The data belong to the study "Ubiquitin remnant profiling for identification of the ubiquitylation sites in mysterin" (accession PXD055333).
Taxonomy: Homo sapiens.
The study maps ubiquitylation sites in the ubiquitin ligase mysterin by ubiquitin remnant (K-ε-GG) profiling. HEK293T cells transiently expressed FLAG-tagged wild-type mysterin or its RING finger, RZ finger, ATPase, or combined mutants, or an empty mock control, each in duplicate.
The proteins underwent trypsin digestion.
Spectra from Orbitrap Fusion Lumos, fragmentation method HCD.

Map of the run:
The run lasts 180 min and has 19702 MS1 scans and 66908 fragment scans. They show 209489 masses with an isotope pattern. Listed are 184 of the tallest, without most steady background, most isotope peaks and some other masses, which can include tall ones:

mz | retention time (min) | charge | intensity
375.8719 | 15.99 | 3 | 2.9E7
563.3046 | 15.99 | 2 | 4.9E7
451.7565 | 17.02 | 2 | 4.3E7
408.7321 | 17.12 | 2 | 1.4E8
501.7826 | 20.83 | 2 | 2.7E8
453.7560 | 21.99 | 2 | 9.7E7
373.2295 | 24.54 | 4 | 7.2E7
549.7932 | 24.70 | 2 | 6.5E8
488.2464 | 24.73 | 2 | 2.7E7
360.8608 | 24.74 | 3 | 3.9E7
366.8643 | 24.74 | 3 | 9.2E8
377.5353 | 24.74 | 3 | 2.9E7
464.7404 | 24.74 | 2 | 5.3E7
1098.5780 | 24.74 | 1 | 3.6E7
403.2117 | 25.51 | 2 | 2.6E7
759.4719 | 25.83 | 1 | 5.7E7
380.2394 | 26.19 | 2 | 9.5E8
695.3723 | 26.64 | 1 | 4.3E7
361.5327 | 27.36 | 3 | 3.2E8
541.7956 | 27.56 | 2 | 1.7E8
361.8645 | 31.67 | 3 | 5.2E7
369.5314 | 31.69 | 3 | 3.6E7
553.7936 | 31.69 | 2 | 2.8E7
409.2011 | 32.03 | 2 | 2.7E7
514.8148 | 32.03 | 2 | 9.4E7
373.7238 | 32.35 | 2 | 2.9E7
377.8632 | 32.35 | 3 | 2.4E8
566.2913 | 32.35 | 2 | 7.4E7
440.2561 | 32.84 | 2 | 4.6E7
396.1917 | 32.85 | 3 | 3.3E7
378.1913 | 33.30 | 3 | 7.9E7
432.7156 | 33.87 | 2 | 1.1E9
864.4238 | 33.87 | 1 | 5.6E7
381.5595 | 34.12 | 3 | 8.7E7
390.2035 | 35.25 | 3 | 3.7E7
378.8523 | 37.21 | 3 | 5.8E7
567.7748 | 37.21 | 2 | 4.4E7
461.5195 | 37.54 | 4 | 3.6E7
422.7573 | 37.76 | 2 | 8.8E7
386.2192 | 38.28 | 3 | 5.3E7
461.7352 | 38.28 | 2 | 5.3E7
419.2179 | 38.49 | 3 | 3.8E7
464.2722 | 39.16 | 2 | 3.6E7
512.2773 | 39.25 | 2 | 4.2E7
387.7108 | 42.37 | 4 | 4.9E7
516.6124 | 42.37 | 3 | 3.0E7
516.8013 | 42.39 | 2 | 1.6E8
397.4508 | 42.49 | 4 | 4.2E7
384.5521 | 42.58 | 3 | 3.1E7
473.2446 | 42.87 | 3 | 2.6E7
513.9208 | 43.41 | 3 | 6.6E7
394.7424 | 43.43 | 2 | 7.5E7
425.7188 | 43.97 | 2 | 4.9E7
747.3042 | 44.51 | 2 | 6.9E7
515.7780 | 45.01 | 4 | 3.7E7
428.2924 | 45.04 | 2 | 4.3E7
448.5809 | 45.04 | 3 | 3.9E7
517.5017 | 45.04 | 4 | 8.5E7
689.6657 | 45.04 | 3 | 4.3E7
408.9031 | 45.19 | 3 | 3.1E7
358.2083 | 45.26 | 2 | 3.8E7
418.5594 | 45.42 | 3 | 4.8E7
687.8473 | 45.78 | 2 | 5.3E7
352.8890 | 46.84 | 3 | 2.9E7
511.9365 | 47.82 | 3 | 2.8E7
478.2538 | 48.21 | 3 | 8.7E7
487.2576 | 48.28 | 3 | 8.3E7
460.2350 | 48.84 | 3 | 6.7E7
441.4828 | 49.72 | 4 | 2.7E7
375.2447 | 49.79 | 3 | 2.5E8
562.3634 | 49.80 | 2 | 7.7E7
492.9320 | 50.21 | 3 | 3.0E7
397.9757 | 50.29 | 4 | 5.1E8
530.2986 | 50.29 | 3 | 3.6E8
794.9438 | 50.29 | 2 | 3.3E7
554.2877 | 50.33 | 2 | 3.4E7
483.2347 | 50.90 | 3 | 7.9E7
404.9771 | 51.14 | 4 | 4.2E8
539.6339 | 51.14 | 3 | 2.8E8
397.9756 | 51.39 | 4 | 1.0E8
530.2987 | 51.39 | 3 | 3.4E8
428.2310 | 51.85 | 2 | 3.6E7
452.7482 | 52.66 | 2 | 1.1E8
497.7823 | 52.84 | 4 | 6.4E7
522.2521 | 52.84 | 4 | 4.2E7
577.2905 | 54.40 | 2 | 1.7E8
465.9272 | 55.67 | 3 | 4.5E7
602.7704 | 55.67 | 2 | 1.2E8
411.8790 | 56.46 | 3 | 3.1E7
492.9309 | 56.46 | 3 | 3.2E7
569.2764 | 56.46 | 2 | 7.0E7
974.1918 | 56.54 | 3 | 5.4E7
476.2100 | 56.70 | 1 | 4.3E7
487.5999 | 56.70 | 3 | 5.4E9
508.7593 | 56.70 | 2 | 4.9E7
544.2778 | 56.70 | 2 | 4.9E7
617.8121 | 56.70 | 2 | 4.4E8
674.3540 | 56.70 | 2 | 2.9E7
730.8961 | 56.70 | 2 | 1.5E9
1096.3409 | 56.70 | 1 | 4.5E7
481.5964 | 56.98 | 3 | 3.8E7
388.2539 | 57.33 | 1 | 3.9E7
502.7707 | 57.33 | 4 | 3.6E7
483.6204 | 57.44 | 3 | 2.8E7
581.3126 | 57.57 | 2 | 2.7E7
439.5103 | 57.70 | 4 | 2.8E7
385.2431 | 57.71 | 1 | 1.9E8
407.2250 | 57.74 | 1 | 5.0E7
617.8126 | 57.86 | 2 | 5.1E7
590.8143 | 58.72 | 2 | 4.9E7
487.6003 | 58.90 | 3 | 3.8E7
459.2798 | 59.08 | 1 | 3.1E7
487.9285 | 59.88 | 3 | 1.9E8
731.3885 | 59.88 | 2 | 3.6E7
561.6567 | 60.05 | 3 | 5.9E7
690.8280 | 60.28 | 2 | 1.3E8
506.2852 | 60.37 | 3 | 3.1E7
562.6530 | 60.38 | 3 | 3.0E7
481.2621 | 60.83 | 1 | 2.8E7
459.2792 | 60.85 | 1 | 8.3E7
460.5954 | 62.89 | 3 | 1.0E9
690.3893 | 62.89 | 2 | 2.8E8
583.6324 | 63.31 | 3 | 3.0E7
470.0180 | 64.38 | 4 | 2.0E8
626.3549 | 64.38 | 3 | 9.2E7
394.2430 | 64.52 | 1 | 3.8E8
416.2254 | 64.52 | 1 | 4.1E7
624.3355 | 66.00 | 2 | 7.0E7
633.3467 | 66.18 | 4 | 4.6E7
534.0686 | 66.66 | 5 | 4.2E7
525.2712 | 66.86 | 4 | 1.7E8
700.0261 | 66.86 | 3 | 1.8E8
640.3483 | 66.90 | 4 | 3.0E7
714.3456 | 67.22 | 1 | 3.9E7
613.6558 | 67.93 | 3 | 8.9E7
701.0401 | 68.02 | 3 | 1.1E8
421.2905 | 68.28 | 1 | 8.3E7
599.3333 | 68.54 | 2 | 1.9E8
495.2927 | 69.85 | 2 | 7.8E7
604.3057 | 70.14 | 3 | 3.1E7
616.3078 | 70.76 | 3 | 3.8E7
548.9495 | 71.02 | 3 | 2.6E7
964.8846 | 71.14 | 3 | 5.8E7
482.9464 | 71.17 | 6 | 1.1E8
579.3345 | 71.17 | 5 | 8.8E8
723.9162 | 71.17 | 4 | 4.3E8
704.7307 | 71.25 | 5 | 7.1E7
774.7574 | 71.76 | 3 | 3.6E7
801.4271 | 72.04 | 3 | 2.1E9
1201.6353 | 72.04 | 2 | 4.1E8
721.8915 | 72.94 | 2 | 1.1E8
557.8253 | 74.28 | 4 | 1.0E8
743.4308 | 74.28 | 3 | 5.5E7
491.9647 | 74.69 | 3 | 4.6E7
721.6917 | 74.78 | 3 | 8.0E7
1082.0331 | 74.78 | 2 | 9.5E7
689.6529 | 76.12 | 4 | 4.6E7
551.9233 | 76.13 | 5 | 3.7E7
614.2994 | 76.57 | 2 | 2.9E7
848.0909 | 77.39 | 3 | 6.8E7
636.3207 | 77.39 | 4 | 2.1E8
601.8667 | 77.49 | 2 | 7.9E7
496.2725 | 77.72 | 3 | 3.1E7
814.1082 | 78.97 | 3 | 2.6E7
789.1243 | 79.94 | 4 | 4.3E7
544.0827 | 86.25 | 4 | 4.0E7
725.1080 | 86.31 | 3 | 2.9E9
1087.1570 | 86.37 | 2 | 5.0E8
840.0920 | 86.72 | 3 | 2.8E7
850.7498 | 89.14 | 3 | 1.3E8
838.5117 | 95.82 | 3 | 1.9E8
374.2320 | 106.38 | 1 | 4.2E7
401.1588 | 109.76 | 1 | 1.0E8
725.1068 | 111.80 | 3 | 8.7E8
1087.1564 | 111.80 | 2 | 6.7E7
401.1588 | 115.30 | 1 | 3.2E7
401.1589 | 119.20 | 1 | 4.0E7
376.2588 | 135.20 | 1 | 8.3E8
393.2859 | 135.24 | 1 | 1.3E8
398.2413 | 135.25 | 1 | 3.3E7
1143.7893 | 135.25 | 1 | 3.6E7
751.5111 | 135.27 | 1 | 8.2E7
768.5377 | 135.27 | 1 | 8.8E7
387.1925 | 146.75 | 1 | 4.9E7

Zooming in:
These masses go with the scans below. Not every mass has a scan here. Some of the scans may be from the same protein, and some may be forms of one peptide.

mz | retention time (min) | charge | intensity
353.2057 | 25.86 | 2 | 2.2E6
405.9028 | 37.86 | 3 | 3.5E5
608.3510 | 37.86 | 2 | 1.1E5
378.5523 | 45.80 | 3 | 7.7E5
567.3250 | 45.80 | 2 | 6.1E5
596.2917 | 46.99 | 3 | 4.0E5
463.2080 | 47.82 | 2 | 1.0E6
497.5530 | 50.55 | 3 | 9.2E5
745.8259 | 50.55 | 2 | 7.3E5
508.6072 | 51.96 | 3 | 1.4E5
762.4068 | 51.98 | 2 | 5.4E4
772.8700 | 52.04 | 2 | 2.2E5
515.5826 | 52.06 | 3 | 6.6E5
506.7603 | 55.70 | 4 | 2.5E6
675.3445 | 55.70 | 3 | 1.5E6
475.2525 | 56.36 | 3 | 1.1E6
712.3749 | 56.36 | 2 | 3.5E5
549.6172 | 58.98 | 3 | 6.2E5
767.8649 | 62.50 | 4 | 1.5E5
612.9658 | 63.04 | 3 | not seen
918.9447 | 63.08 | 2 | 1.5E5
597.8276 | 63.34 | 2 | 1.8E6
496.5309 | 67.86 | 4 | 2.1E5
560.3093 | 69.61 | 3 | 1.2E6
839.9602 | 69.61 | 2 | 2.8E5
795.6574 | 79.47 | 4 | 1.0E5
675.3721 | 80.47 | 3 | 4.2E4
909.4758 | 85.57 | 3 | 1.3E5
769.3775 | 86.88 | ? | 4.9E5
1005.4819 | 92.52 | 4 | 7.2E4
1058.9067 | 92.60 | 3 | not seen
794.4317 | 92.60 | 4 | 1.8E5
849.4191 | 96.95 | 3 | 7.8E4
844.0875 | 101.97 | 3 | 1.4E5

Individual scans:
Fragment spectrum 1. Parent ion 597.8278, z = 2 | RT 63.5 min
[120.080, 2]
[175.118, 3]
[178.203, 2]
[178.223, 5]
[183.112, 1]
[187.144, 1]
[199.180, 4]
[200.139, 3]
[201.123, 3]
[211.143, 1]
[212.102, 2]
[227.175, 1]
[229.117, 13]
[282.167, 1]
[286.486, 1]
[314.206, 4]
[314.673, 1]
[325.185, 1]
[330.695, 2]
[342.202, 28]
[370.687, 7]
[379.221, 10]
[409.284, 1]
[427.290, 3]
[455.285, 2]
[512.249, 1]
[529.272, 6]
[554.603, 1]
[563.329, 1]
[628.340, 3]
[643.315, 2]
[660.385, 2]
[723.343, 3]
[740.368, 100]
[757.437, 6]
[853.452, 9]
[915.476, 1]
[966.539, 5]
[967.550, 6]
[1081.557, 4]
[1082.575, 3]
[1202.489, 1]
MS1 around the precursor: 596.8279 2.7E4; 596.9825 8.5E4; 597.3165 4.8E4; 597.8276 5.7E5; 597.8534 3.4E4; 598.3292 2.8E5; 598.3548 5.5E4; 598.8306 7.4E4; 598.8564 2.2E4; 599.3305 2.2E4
Putative peptide: IDIIPNPQER (0.99)
From: Heat shock protein HSP 90-beta (HSP90AB1, P08238) (or a close relative)
Labelled peaks:
ion	m/z
y1	175.118
internal-II-CO	199.180
a2	201.123
internal-IP	211.143
internal-PN	212.102
internal-II	227.175
b2	229.117
a3	314.206
b3	342.202
y6^2	370.687
a4	427.290
b4	455.285
y4-NH3	512.249
y4	529.272
y5	643.315
y6-NH3	723.343
y6	740.368
y7	853.452
y8	966.539
y8 isotope	967.550
y9	1081.557
Another precursor seems to contribute: NLPLPPPPPPR [z=2] - b3 325.185, y5 563.329, y6 660.385, y7 757.437

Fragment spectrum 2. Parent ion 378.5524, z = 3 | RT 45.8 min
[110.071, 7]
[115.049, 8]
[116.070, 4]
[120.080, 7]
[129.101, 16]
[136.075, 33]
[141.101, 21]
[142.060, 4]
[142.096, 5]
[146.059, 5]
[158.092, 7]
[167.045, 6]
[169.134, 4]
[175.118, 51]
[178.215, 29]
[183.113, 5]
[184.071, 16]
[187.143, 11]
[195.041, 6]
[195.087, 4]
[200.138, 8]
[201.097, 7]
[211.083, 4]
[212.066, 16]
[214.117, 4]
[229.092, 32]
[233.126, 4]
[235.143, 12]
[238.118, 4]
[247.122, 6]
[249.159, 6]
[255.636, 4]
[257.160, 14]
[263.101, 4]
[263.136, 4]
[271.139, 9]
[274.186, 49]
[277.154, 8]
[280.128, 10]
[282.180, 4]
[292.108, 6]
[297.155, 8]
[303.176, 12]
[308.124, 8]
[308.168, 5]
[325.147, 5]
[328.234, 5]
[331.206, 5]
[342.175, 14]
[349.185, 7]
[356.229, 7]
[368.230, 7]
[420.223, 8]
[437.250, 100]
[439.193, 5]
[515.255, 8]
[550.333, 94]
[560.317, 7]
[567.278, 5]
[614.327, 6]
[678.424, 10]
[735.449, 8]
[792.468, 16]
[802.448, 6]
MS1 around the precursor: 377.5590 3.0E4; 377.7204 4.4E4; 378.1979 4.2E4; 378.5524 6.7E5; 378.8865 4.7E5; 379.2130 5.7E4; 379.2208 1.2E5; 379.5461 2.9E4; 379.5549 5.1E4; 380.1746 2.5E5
Putative peptide: NNIK(+114.04)LYVR (0.99)
From: Heat shock protein HSP 90-beta (HSP90AB1, P08238) (or a close relative)
Labelled peaks:
ion	m/z
Y immonium	136.075
y1-NH3	158.092
y1	175.118
a2	201.097
b2-H2O	211.083
b2-NH3	212.066
b2	229.092
internal-YV-CO	235.143
internal-LY-CO	249.159
y2-NH3	257.160
internal-YV	263.136
y2	274.186
internal-LY	277.154
b3-NH3	325.147
internal-IK(+114.04)-CO	328.234
b3	342.175
internal-IK(+114.04)	356.229
y3-NH3	420.223
y3	437.250
y4	550.333
y5	792.468

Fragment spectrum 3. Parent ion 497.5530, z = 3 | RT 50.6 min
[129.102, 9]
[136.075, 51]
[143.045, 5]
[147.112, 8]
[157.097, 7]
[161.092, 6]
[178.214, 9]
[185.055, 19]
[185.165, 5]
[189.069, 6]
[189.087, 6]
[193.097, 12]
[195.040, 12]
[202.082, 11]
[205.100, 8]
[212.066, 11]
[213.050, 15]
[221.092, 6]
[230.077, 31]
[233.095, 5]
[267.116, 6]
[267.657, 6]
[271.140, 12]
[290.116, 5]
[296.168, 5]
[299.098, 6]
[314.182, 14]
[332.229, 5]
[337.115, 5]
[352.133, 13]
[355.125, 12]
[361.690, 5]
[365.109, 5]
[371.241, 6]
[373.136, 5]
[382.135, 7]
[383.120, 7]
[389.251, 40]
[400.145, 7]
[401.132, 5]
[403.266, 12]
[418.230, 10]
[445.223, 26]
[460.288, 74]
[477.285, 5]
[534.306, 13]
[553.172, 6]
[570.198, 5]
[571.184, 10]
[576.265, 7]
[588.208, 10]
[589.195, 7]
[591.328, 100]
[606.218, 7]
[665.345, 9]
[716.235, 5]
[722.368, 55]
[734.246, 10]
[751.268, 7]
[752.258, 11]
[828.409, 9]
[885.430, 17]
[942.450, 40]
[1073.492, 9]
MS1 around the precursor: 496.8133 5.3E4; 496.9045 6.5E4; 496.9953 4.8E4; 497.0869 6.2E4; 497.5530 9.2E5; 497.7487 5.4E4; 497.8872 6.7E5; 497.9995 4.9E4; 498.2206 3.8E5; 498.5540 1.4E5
Putative peptide: DNSTMGYMMAK(+114.04)K (0.98)
From: Heat shock protein HSP 90-beta (HSP90AB1, P08238) (or a close relative)
Labelled peaks:
ion	m/z
y1-H2O	129.102
Y immonium	136.075
y1	147.112
internal-ST-CO	161.092
internal-MG	189.069
internal-ST	189.087
internal-GY-CO	193.097
a2	202.082
internal-TM-CO	205.100
b2-H2O	212.066
b2-NH3	213.050
internal-GY	221.092
b2	230.077
internal-TM	233.095
internal-TMG	290.116
y4^2	296.168
b3-H2O	299.098
internal-AK(+114.04)	314.182
internal-MGY	352.133
y5^2	361.690
y2-H2O	371.241
y2	389.251
b4-H2O	400.145
b4-NH3	401.132
internal-MAK(+114.04)	445.223
y3	460.288
internal-MMAK(+114.04)	576.265
b6-H2O	588.208
b6-NH3	589.195
y4	591.328
b6	606.218
y5	722.368
b7-H2O	751.268
b7-NH3	752.258
y6	885.430
y7	942.450
y8	1073.492

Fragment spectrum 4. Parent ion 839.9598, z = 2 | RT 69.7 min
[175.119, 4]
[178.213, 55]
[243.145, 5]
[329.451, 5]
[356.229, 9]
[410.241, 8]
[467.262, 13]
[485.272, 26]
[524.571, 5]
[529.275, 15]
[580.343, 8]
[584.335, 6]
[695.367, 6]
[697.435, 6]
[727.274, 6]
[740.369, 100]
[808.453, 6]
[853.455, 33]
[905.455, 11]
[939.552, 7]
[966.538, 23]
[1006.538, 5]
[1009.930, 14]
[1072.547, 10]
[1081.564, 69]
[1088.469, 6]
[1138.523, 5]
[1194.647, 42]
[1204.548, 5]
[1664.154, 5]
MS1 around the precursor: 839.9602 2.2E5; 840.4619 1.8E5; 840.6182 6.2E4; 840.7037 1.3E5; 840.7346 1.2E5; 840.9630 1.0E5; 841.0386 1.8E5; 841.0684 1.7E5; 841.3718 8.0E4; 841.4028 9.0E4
Compared with scan 1, this peptide measures about 484.26 Da heavier. The peaks in common include that scan's y1, y4, y6, y7, y8 and y9. Moved by the same mass: scan 1's b4 to 939.552 (b7 here).
Putative peptide: ELK(+114.04)IDIIPNPQER (0.99)
From: Heat shock protein HSP 90-beta (HSP90AB1, P08238) (or a close relative)
Labelled peaks:
ion	m/z
y1	175.119
internal-LK(+114.04)	356.229
b3-H2O	467.262
b3	485.272
y4	529.275
b4-H2O	580.343
b5-H2O	695.367
y6	740.369
b6-H2O	808.453
y7	853.455
b7	939.552
y8	966.538
y9	1081.564
y10	1194.647

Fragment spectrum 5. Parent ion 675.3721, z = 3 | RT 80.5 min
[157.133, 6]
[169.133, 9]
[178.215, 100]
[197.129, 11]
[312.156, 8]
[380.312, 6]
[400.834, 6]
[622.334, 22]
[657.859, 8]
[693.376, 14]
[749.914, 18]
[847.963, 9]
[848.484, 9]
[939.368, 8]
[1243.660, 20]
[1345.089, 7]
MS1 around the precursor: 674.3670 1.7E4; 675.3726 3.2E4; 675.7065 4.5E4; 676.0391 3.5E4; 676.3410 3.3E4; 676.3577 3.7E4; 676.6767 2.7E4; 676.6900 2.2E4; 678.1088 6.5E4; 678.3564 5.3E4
Putative peptide: ESLPVIAAPSMWTRPQIK (0.90)
From: Golgi resident protein GCP60 (ACBD3, Q9H3P7)
Labelled peaks:
ion	m/z
b3-H2O	312.156
y10^2	622.334
y11^2	657.859
y12^2	693.376
y13^2	749.914
y15^2	847.963
y10	1243.660

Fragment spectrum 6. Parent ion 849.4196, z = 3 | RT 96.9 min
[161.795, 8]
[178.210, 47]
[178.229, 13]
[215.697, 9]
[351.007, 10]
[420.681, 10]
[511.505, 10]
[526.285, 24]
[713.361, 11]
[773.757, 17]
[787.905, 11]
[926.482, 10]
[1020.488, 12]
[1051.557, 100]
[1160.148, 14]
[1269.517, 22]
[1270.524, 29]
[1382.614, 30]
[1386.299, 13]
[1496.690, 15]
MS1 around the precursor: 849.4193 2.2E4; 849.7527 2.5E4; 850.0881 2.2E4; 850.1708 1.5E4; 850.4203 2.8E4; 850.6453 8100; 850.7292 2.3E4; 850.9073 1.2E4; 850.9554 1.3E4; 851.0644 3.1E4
Putative peptide: RVFIM(+15.99)DSC(+57.02)DELIPEYLNFIR (0.60)
From: Heat shock protein HSP 90-beta (HSP90AB1, P08238), if the peptide is right
Labelled peaks:
ion	m/z
y8^2	526.285
y8	1051.557
b10	1269.517
b10 isotope	1270.524
b11	1382.614

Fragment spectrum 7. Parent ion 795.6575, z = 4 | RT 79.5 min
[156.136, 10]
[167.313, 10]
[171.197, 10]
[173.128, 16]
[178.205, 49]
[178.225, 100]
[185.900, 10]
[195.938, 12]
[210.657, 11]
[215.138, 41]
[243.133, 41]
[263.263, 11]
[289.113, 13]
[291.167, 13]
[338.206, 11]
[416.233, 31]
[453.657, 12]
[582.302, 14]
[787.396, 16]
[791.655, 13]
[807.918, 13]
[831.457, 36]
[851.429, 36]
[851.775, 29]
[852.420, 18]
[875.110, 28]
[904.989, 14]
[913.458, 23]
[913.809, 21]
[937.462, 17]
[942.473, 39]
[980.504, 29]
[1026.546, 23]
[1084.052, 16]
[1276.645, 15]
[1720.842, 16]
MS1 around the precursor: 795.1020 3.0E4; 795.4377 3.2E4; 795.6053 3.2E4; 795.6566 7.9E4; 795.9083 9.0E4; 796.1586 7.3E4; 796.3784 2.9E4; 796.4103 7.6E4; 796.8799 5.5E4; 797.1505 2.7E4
Putative peptide: ELISNASDALDK(+114.04)IRYESLTDPSKLDSGK (0.60)
From: Heat shock protein HSP 90-beta (HSP90AB1, P08238) (or a close relative), if the peptide is right
Labelled peaks:
ion	m/z
a2	215.138
b2	243.133
y3	291.167
b3-H2O	338.206
y8^2	416.233
y8	831.457
y22^3	851.429
y23^3	875.110
y22^2	1276.645

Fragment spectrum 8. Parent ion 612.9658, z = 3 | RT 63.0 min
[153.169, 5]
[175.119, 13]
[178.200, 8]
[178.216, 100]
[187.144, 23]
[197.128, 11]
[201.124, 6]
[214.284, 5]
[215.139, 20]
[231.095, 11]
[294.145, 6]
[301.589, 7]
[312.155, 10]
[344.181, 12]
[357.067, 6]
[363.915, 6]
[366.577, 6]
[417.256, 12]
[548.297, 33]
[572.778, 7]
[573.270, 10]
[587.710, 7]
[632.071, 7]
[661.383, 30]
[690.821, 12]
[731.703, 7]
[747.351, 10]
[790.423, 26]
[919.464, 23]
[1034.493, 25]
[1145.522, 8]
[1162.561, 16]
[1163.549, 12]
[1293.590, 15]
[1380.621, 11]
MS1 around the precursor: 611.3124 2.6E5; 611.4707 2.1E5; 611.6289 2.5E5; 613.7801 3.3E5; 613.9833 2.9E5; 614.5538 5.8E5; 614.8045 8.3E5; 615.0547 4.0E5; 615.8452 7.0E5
Putative peptide: LTELSMQDEELMK(+114.04)R (0.99)
From: Mitochondrial import inner membrane translocase subunit Tim10 (TIMM10, P62072)
Labelled peaks:
ion	m/z
y1	175.119
a2	187.144
b2-H2O	197.128
internal-LS	201.124
b2	215.139
internal-TE	231.095
b3	344.181
y2	417.256
y3	548.297
y8-H2O^2	572.778
y8-NH3^2	573.270
y4	661.383
y10^2	690.821
y11^2	747.351
y5	790.423
y6	919.464
y7	1034.493
y8-NH3	1145.522
y9	1293.590
y10	1380.621

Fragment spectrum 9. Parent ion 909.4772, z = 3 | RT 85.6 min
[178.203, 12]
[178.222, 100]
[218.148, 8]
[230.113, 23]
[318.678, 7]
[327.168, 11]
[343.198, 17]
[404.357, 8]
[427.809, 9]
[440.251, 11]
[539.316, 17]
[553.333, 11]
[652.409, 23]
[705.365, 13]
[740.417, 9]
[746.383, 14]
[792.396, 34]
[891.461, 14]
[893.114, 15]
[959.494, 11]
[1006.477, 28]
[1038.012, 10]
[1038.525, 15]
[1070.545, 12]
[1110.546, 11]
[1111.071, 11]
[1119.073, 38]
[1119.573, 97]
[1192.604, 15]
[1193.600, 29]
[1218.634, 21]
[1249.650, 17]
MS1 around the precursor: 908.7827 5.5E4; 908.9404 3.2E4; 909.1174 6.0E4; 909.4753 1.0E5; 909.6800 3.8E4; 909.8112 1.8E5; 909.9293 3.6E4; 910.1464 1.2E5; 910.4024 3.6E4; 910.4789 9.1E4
Putative peptide: VPTQIIWGK(+114.04)QDQVLDVSGADMLAK (0.90)
From: Monoacylglycerol lipase ABHD6 (ABHD6, Q9BV23)
Labelled peaks:
ion	m/z
y2	218.148
internal-TQ	230.113
internal-PTQ	327.168
internal-TQI	343.198
internal-PTQI	440.251
b5	539.316
internal-PTQII	553.333
b6	652.409
y7	705.365
b12-NH3^2	746.383
y8	792.396
y9	891.461
b16-NH3^2	959.494
y10	1006.477
y18^2	1038.012
y11	1119.573
y12	1218.634

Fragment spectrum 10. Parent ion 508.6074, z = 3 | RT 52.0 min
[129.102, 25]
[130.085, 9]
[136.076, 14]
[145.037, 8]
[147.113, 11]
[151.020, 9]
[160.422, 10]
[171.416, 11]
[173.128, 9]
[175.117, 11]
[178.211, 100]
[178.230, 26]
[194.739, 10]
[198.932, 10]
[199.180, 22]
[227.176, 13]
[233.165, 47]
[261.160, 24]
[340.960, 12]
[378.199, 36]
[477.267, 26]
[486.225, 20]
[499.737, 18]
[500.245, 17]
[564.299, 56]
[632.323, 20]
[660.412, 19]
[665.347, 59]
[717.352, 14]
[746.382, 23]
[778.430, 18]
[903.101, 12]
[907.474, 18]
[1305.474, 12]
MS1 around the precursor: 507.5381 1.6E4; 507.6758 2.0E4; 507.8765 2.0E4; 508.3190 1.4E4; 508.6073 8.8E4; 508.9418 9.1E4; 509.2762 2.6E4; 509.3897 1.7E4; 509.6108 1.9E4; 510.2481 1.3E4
Putative peptide: FLNK(+114.04)EITSVGSSK (0.99)
From: Translation initiation factor eIF2B subunit delta (EIF2B4, Q9UI10)
Labelled peaks:
ion	m/z
y1-H2O	129.102
y1-NH3	130.085
y1	147.113
a2	233.165
b2	261.160
y4	378.199
y5	477.267
y6	564.299
y7	665.347
b5	746.382
y8	778.430
y9	907.474

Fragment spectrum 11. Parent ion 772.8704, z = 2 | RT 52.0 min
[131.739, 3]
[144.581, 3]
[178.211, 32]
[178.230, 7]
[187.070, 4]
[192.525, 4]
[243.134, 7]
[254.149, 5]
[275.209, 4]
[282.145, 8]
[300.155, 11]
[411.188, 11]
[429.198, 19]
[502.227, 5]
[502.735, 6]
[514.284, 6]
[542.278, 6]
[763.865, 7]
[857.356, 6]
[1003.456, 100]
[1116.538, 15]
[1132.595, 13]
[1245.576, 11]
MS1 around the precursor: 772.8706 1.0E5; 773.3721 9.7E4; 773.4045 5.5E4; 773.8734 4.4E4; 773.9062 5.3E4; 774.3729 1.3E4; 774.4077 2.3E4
Putative peptide: EGLELPEDEEEKK (0.90)
From: Heat shock protein HSP 90-beta (HSP90AB1, P08238) (or a close relative)
Labelled peaks:
ion	m/z
b2	187.070
internal-LE	243.134
y2	275.209
b3-H2O	282.145
b3	300.155
b4-H2O	411.188
b4	429.198
y8^2	502.227
a5	514.284
b5	542.278
precursor-H2O^2	763.865
y8	1003.456
y9	1116.538
y10	1245.576

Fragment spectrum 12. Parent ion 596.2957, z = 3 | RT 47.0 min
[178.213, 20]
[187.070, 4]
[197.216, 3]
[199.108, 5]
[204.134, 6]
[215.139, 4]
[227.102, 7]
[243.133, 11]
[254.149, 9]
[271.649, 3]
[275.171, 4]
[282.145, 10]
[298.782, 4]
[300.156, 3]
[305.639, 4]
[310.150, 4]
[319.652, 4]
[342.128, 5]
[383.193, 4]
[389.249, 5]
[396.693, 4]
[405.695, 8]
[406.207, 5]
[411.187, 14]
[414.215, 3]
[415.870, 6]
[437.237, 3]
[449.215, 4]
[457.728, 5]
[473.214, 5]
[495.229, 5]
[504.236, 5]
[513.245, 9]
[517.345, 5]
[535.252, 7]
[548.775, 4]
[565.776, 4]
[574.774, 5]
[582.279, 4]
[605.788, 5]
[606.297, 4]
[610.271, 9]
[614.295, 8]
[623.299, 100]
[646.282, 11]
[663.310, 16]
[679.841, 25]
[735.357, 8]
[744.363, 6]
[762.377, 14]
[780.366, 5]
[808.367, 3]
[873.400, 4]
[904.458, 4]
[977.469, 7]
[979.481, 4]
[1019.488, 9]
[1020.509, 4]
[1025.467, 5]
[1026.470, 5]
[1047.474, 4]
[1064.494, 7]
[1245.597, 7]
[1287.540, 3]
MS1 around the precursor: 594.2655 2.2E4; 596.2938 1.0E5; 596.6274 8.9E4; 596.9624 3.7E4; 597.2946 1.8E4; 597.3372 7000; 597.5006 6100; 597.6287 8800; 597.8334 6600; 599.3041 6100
Against scan 11, this peptide measures about 242.14 Da heavier. The peaks in common include that scan's b2 and b3. Shifted by that mass, divided by the ion's charge: scan 11's y2 to 517.345 (y3 here), y8 to 1245.597 (y9 here), y8^2 to 623.299 (y9^2 here).
Putative peptide: EGLELPEDEEEKK(+114.04)K (0.75); or EGLELPEDEEEKKK(+114.04) (0.15); or EGLELPEDEEEK(+114.04)KK (0.05)
The fragments leave the site open.
From: Heat shock protein HSP 90-beta (HSP90AB1, P08238) (or a close relative)
Labelled peaks for the leading candidate:
ion	m/z
b2	187.070
internal-PE-CO	199.108
internal-LE-CO	215.139
internal-PE	227.102
internal-LE	243.133
b3-H2O	282.145
b3	300.156
internal-PED	342.128
y2	389.249
b4-H2O	411.187
y3	517.345
y8-H2O^2	565.776
y8^2	574.774
y9-H2O^2	614.295
y9^2	623.299
y10^2	679.841
y11-H2O^2	735.357
y11^2	744.363
y6	904.458
y7	1019.488
y9	1245.597

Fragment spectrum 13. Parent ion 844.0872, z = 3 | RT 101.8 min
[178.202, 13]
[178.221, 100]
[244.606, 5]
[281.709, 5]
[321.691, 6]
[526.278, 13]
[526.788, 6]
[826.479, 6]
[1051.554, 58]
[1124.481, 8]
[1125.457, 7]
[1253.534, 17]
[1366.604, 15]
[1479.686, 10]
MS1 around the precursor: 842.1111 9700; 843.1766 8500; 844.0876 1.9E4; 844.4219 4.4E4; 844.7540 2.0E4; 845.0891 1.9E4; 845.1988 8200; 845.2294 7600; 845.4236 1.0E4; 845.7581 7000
Putative peptide: RVFIMDSC(+57.02)DELIPEYLNFIR (0.60)
From: Heat shock protein HSP 90-beta (HSP90AB1, P08238), if the peptide is right
Labelled peaks:
ion	m/z
y8^2	526.278
y8	1051.554
b9	1124.481
b10	1253.534
b11	1366.604
b12	1479.686

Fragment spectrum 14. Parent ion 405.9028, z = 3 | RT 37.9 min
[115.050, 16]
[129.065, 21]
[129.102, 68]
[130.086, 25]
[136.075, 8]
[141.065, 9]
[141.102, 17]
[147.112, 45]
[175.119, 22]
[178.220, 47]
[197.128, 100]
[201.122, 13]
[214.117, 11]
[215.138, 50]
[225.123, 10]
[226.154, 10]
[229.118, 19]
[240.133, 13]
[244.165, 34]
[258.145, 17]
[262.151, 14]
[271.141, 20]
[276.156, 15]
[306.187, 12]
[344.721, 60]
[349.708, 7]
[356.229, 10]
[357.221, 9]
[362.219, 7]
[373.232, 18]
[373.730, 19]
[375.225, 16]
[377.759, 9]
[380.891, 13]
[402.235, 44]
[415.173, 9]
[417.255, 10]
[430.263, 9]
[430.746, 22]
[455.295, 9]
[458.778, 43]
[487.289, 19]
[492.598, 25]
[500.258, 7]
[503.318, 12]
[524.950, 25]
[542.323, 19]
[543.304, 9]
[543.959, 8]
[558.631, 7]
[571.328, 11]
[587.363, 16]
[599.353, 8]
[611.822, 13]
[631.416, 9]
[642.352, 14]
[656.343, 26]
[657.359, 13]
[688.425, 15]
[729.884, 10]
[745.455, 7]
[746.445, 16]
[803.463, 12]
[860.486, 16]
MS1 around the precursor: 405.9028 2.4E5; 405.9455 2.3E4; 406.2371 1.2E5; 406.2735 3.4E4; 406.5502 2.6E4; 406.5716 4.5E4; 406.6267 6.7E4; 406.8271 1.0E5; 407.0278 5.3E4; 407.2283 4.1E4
Putative peptide: EILDK(+114.04)KVEK (0.85); or EILDKK(+114.04)VEK (0.10)
The fragments leave the site open.
From: Heat shock protein HSP 90-beta (HSP90AB1, P08238) (or a close relative)
Labelled peaks for the leading candidate:
ion	m/z
y1-H2O	129.102
y1-NH3	130.086
y1	147.112
a2	215.138
b2-H2O	225.123
y2-H2O	258.145
y2	276.156
y5^2	373.232
y3	375.225
y6^2	430.746
y7^2	487.289
y4	503.318
internal-LDK(+114.04)K	599.353
y5	745.455
y6	860.486

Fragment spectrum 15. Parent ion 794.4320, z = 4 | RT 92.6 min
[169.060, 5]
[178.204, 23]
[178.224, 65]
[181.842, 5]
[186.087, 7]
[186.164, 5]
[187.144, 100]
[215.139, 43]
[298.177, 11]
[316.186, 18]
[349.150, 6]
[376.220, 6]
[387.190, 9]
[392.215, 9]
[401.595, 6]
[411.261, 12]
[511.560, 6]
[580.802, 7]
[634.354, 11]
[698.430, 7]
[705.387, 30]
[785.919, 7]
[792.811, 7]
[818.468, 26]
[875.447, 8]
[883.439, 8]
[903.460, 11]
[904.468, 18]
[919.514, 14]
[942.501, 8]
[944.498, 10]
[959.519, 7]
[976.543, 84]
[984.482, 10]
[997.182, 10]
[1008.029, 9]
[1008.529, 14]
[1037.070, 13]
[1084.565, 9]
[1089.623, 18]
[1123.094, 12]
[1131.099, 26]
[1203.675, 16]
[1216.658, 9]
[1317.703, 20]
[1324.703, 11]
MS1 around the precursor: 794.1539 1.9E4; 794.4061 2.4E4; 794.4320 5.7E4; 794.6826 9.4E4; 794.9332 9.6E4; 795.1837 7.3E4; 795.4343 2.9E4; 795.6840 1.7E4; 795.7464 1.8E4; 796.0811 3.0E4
Putative peptide: TLTIVDTGIGMTK(+114.04)ADLINNLGTIAK(+114.04)SGTK (0.15); or TLTLVDTGIGMTK(+114.04)ADLINNLGTIAK(+114.04)SGTK (0.15)
These differ only by I and L, which have the same mass.
From: Heat shock protein HSP 90-beta (HSP90AB1, P08238) (or a close relative), if the peptide is right
Labelled peaks for the leading candidate:
ion	m/z
a2	187.144
b2	215.139
b3-H2O	298.177
b3	316.186
y4	392.215
b4-H2O	411.261
y5	634.354
y6	705.387
y7	818.468
y8	919.514
y9-NH3	959.519
y9	976.543
y18^2	1037.070
b11-H2O	1084.565
y10	1089.623
y20^2	1131.099
y11	1203.675
y12	1317.703

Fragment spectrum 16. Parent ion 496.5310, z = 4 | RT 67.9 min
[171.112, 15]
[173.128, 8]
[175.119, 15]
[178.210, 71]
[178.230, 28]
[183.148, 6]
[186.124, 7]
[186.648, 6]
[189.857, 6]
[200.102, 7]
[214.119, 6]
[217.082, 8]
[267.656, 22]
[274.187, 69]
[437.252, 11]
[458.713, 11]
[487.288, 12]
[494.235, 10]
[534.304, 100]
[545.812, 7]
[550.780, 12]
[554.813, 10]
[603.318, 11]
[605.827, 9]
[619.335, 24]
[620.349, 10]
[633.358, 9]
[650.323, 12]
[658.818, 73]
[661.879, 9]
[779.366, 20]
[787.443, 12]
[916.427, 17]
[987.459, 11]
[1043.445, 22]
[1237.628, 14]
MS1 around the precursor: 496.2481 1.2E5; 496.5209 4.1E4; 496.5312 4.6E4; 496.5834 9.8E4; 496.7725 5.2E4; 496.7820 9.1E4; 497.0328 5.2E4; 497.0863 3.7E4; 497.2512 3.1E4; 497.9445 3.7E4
Putative peptide: K(+114.04)NANKPLLDEIVPVYR (0.65); or KNANK(+114.04)PLLDEIVPVYR (0.25)
The fragments leave the site open.
From: Golgi resident protein GCP60 (ACBD3, Q9H3P7)
Labelled peaks for the leading candidate:
ion	m/z
y1	175.119
y4^2	267.656
y3	437.252
y4	534.304
b9-H2O^2	545.812
b9^2	554.813
b10^2	619.335

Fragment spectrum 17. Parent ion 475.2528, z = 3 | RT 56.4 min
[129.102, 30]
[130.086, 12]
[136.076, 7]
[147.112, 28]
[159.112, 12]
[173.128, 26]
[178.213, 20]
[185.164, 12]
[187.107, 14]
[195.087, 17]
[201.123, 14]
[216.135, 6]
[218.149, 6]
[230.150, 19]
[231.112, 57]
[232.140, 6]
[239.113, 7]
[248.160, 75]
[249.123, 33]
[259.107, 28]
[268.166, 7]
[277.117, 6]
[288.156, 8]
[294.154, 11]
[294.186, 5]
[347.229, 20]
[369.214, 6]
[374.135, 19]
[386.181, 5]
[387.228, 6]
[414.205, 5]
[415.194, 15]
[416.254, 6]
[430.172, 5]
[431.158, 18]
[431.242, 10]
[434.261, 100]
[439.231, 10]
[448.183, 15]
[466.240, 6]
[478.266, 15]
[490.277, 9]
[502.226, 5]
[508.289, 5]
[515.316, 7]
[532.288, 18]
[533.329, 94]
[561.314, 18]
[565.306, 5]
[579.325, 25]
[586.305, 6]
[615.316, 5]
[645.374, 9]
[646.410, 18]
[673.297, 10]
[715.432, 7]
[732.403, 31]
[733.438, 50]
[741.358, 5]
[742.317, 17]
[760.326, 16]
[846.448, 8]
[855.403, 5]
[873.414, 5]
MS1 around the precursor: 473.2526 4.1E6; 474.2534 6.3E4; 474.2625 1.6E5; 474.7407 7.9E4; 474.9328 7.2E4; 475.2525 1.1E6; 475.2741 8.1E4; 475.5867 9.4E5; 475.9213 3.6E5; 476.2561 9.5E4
Putative peptide: EFDGK(+114.04)SLVSVTK (0.99)
From: Heat shock protein HSP 90-beta (HSP90AB1, P08238) (or a close relative)
Labelled peaks:
ion	m/z
y1-H2O	129.102
y1-NH3	130.086
y1	147.112
internal-VS-CO	159.112
internal-SL-CO	173.128
internal-VS	187.107
internal-SL	201.123
y2-H2O	230.150
y2	248.160
a2	249.123
b2-H2O	259.107
b2	277.117
internal-SVT	288.156
y3	347.229
b3-H2O	374.135
internal-DGK(+114.04)	415.194
y4-H2O	416.254
b4-H2O	431.158
y4	434.261
internal-DGK(+114.04)S	502.226
y9-NH3^2	508.289
y5-H2O	515.316
y5	533.329
y10-H2O^2	565.306
y6	646.410
b5-H2O	673.297
y7-H2O	715.432
y7	733.438
b6-H2O	760.326
b7-H2O	873.414

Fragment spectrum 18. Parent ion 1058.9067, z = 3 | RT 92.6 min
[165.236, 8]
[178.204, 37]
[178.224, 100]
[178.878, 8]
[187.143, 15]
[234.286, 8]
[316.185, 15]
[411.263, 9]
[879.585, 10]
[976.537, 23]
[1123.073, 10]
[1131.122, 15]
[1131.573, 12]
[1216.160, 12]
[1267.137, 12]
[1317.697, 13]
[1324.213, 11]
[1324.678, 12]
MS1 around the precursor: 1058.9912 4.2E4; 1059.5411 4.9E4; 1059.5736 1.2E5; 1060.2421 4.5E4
Putative peptide: none found

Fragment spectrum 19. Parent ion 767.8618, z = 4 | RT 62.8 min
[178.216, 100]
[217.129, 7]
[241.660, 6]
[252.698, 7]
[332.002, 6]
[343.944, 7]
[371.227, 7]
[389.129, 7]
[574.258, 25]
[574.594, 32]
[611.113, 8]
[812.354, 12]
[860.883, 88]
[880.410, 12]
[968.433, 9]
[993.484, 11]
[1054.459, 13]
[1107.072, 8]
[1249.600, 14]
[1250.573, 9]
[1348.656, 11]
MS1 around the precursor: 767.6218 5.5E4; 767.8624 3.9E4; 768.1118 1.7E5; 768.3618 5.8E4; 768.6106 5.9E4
Putative peptide: none found

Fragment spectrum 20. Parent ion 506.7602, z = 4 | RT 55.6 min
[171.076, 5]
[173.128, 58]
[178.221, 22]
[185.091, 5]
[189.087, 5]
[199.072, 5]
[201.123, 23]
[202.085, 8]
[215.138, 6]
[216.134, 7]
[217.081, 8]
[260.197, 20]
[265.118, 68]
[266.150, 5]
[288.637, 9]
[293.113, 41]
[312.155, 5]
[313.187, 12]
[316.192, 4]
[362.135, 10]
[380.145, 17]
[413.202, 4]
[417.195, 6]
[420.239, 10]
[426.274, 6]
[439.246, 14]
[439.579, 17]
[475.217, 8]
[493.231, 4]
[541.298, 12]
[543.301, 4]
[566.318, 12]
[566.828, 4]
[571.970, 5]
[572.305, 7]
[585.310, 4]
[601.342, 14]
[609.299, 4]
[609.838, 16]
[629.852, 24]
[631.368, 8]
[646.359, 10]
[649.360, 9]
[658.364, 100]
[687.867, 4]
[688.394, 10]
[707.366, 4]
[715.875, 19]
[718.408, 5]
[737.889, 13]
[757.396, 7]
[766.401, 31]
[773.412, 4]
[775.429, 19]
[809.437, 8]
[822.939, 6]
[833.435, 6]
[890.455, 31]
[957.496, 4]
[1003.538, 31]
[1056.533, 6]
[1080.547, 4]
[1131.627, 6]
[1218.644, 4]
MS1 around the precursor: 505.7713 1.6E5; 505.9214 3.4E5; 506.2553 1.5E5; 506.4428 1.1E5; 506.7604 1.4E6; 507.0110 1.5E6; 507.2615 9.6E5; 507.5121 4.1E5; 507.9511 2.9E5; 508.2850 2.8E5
Putative peptide: YESLTDPSKLDSGK(+114.04)ELK (0.99)
From: Heat shock protein HSP 90-beta (HSP90AB1, P08238) (or a close relative)
Labelled peaks:
ion	m/z
internal-SL-CO	173.128
internal-PS	185.091
internal-ES-CO	189.087
internal-ES-H2O	199.072
internal-SL	201.123
internal-LT	215.138
internal-SK	216.134
internal-ES	217.081
y2	260.197
a2	265.118
b2	293.113
internal-PSK	313.187
y4^2	316.192
b3-H2O	362.135
b3	380.145
internal-SLTD	417.195
internal-PSKL	426.274
y11^3	439.246
y11^3 isotope	439.579
b4-H2O	475.217
b4	493.231
internal-PSKLD	541.298
y9^2	566.318
y10^2	609.838
y4	631.368
y11-H2O^2	649.360
y11^2	658.364
y5	688.394
y12-NH3^2	707.366
y12^2	715.875
y13-H2O^2	757.396
y13^2	766.401
y6	775.429
y14^2	822.939
y7	890.455
y8	1003.538
y9	1131.627

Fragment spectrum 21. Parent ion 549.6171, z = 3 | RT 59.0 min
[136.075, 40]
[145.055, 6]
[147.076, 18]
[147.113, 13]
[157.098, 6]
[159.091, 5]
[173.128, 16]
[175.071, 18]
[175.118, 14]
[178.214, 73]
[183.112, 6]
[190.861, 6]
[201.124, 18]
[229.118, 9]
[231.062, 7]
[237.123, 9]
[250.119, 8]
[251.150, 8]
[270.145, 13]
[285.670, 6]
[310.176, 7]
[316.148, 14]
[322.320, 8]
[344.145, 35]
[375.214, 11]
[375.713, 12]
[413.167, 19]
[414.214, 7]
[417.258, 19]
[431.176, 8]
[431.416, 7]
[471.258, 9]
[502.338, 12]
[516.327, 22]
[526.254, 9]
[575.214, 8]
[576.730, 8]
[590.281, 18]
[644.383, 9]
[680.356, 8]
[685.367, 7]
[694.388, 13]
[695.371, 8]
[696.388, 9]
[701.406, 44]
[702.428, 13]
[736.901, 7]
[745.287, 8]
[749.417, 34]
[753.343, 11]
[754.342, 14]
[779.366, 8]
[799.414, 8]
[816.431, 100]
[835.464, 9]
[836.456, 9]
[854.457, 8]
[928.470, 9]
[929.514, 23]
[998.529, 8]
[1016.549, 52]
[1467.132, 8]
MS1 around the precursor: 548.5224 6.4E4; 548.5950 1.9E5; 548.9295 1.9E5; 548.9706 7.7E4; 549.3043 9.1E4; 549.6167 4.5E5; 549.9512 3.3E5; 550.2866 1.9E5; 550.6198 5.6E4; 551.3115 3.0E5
Putative peptide: SSLDDLSIDGQVK(+114.04)R (0.99)
From: Monoacylglycerol lipase ABHD6 (ABHD6, Q9BV23)
Labelled peaks:
ion	m/z
a2	147.076
b2	175.071
y1	175.118
b3-H2O	270.145
internal-SLD	316.148
internal-LDD	344.145
y2	417.258
internal-SLDD	431.176
y3	516.327
y4	644.383
y11^2	680.356
y5	701.406
y12^2	736.901
y6-NH3	799.414
y6	816.431
y7	929.514
y8-H2O	998.529
y8	1016.549

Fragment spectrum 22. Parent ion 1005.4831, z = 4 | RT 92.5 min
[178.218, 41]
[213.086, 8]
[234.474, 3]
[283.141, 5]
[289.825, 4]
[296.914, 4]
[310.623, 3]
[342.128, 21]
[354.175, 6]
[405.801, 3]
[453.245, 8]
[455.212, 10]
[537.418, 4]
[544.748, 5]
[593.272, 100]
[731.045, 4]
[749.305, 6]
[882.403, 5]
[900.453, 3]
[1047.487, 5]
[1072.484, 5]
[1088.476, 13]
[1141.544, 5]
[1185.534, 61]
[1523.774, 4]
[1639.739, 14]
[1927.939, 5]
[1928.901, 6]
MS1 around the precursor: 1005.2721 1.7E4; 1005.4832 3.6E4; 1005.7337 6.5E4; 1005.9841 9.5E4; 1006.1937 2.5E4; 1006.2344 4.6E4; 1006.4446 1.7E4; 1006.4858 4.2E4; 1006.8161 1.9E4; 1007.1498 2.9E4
Putative peptide: MIK(+114.04)LGLGIDEDEVAAEEPNAAVPDEIPPLEGDEDASR (0.60)
From: Heat shock protein HSP 90-beta (HSP90AB1, P08238), if the peptide is right
Labelled peaks:
ion	m/z
internal-PD	213.086
internal-PNA	283.141
internal-PDE	342.128
internal-PNAA	354.175
internal-PNAAV	453.245
internal-PDEI	455.212
y10^2	544.748
y11^2	593.272
y7	749.305
y10	1088.476
y11	1185.534
y15	1639.739
b17	1927.939

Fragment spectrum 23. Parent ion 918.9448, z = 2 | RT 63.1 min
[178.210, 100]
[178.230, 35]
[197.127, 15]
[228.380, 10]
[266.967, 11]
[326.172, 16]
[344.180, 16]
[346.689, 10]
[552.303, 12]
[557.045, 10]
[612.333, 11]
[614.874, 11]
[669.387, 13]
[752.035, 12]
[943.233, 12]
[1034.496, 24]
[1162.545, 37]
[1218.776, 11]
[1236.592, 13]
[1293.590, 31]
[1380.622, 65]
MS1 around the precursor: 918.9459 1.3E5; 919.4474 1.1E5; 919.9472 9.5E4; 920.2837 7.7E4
Same neutral mass as scan 8, in a different charge state and at about the same time. Shared peaks include scan 8's b3, y7, y9 and y10.
Putative peptide: LTELSMQDEELMK(+114.04)R (0.90)
From: Mitochondrial import inner membrane translocase subunit Tim10 (TIMM10, P62072)
Labelled peaks:
ion	m/z
b2-H2O	197.127
b3-H2O	326.172
b3	344.180
y7	1034.496
y8	1162.545
y9	1293.590
y10	1380.622

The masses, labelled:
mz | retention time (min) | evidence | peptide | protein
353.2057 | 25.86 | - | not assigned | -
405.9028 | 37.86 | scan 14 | EILDK(+114.04)KVEK (site uncertain) | HSP90AB1 (or a close relative)
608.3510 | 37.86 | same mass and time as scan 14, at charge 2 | EILDK(+114.04)KVEK (site uncertain) | HSP90AB1 (or a close relative)
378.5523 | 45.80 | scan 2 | NNIK(+114.04)LYVR | HSP90AB1 (or a close relative)
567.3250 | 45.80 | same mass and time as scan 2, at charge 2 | NNIK(+114.04)LYVR | HSP90AB1 (or a close relative)
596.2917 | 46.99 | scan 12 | EGLELPEDEEEKK(+114.04)K (site uncertain) | HSP90AB1 (or a close relative)
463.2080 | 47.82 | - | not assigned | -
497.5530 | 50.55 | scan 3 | DNSTMGYMMAK(+114.04)K | HSP90AB1 (or a close relative)
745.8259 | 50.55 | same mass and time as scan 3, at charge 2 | DNSTMGYMMAK(+114.04)K | HSP90AB1 (or a close relative)
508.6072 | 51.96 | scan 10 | FLNK(+114.04)EITSVGSSK | EIF2B4
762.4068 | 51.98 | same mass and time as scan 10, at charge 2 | FLNK(+114.04)EITSVGSSK | EIF2B4
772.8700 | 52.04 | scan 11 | EGLELPEDEEEKK | HSP90AB1 (or a close relative)
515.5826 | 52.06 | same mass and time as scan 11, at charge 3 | EGLELPEDEEEKK | HSP90AB1 (or a close relative)
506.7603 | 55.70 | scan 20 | YESLTDPSKLDSGK(+114.04)ELK | HSP90AB1 (or a close relative)
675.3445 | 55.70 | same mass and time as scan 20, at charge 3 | YESLTDPSKLDSGK(+114.04)ELK | HSP90AB1 (or a close relative)
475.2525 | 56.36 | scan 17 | EFDGK(+114.04)SLVSVTK | HSP90AB1 (or a close relative)
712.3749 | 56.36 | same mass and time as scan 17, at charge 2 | EFDGK(+114.04)SLVSVTK | HSP90AB1 (or a close relative)
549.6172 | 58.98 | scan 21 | SSLDDLSIDGQVK(+114.04)R | ABHD6
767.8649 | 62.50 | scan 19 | not assigned | -
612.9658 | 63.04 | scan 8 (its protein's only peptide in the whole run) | LTELSMQDEELMK(+114.04)R | TIMM10 (rests on one peptide)
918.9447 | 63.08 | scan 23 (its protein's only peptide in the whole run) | LTELSMQDEELMK(+114.04)R | TIMM10 (rests on one peptide)
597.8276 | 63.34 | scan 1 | IDIIPNPQER | HSP90AB1 (or a close relative)
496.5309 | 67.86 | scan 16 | K(+114.04)NANKPLLDEIVPVYR (site uncertain) | ACBD3
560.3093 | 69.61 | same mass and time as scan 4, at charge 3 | ELK(+114.04)IDIIPNPQER | HSP90AB1 (or a close relative)
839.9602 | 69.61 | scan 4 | ELK(+114.04)IDIIPNPQER | HSP90AB1 (or a close relative)
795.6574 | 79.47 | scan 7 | ELISNASDALDK(+114.04)IRYESLTDPSKLDSGK (uncertain) | HSP90AB1 (or a close relative), if the peptide is right
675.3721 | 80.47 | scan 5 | ESLPVIAAPSMWTRPQIK | ACBD3
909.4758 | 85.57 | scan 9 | VPTQIIWGK(+114.04)QDQVLDVSGADMLAK | ABHD6
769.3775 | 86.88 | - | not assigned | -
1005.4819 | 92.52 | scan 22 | MIK(+114.04)LGLGIDEDEVAAEEPNAAVPDEIPPLEGDEDASR (uncertain) | HSP90AB1, if the peptide is right
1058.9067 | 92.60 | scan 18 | not assigned | -
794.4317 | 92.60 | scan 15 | TLTIVDTGIGMTK(+114.04)ADLINNLGTIAK(+114.04)SGTK (only a guess) | HSP90AB1 (or a close relative), if the peptide is right
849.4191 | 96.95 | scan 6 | RVFIM(+15.99)DSC(+57.02)DELIPEYLNFIR (uncertain) | HSP90AB1, if the peptide is right
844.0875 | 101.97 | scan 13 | RVFIMDSC(+57.02)DELIPEYLNFIR (uncertain) | HSP90AB1, if the peptide is right

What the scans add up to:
- Scans 1, 2, 3, 4, 11, 12, 14, 17 and 20: 9 peptides of Heat shock protein HSP 90-beta (HSP90AB1, P08238). These scans cover residues 56-82, 351-358, 527-552, 569-577 and 613-624 of its 724 residues. Each could also come from a close relative. Scans 6, 7, 13, 15 and 22 may belong here too.
- Scans 5 and 16: 2 peptides of Golgi resident protein GCP60 (ACBD3, Q9H3P7). These scans cover residues 364-381 and 469-484 of its 528 residues.
- Scans 9 and 21: 2 peptides of Monoacylglycerol lipase ABHD6 (ABHD6, Q9BV23). These scans cover residues 114-127 and 268-291 of its 337 residues.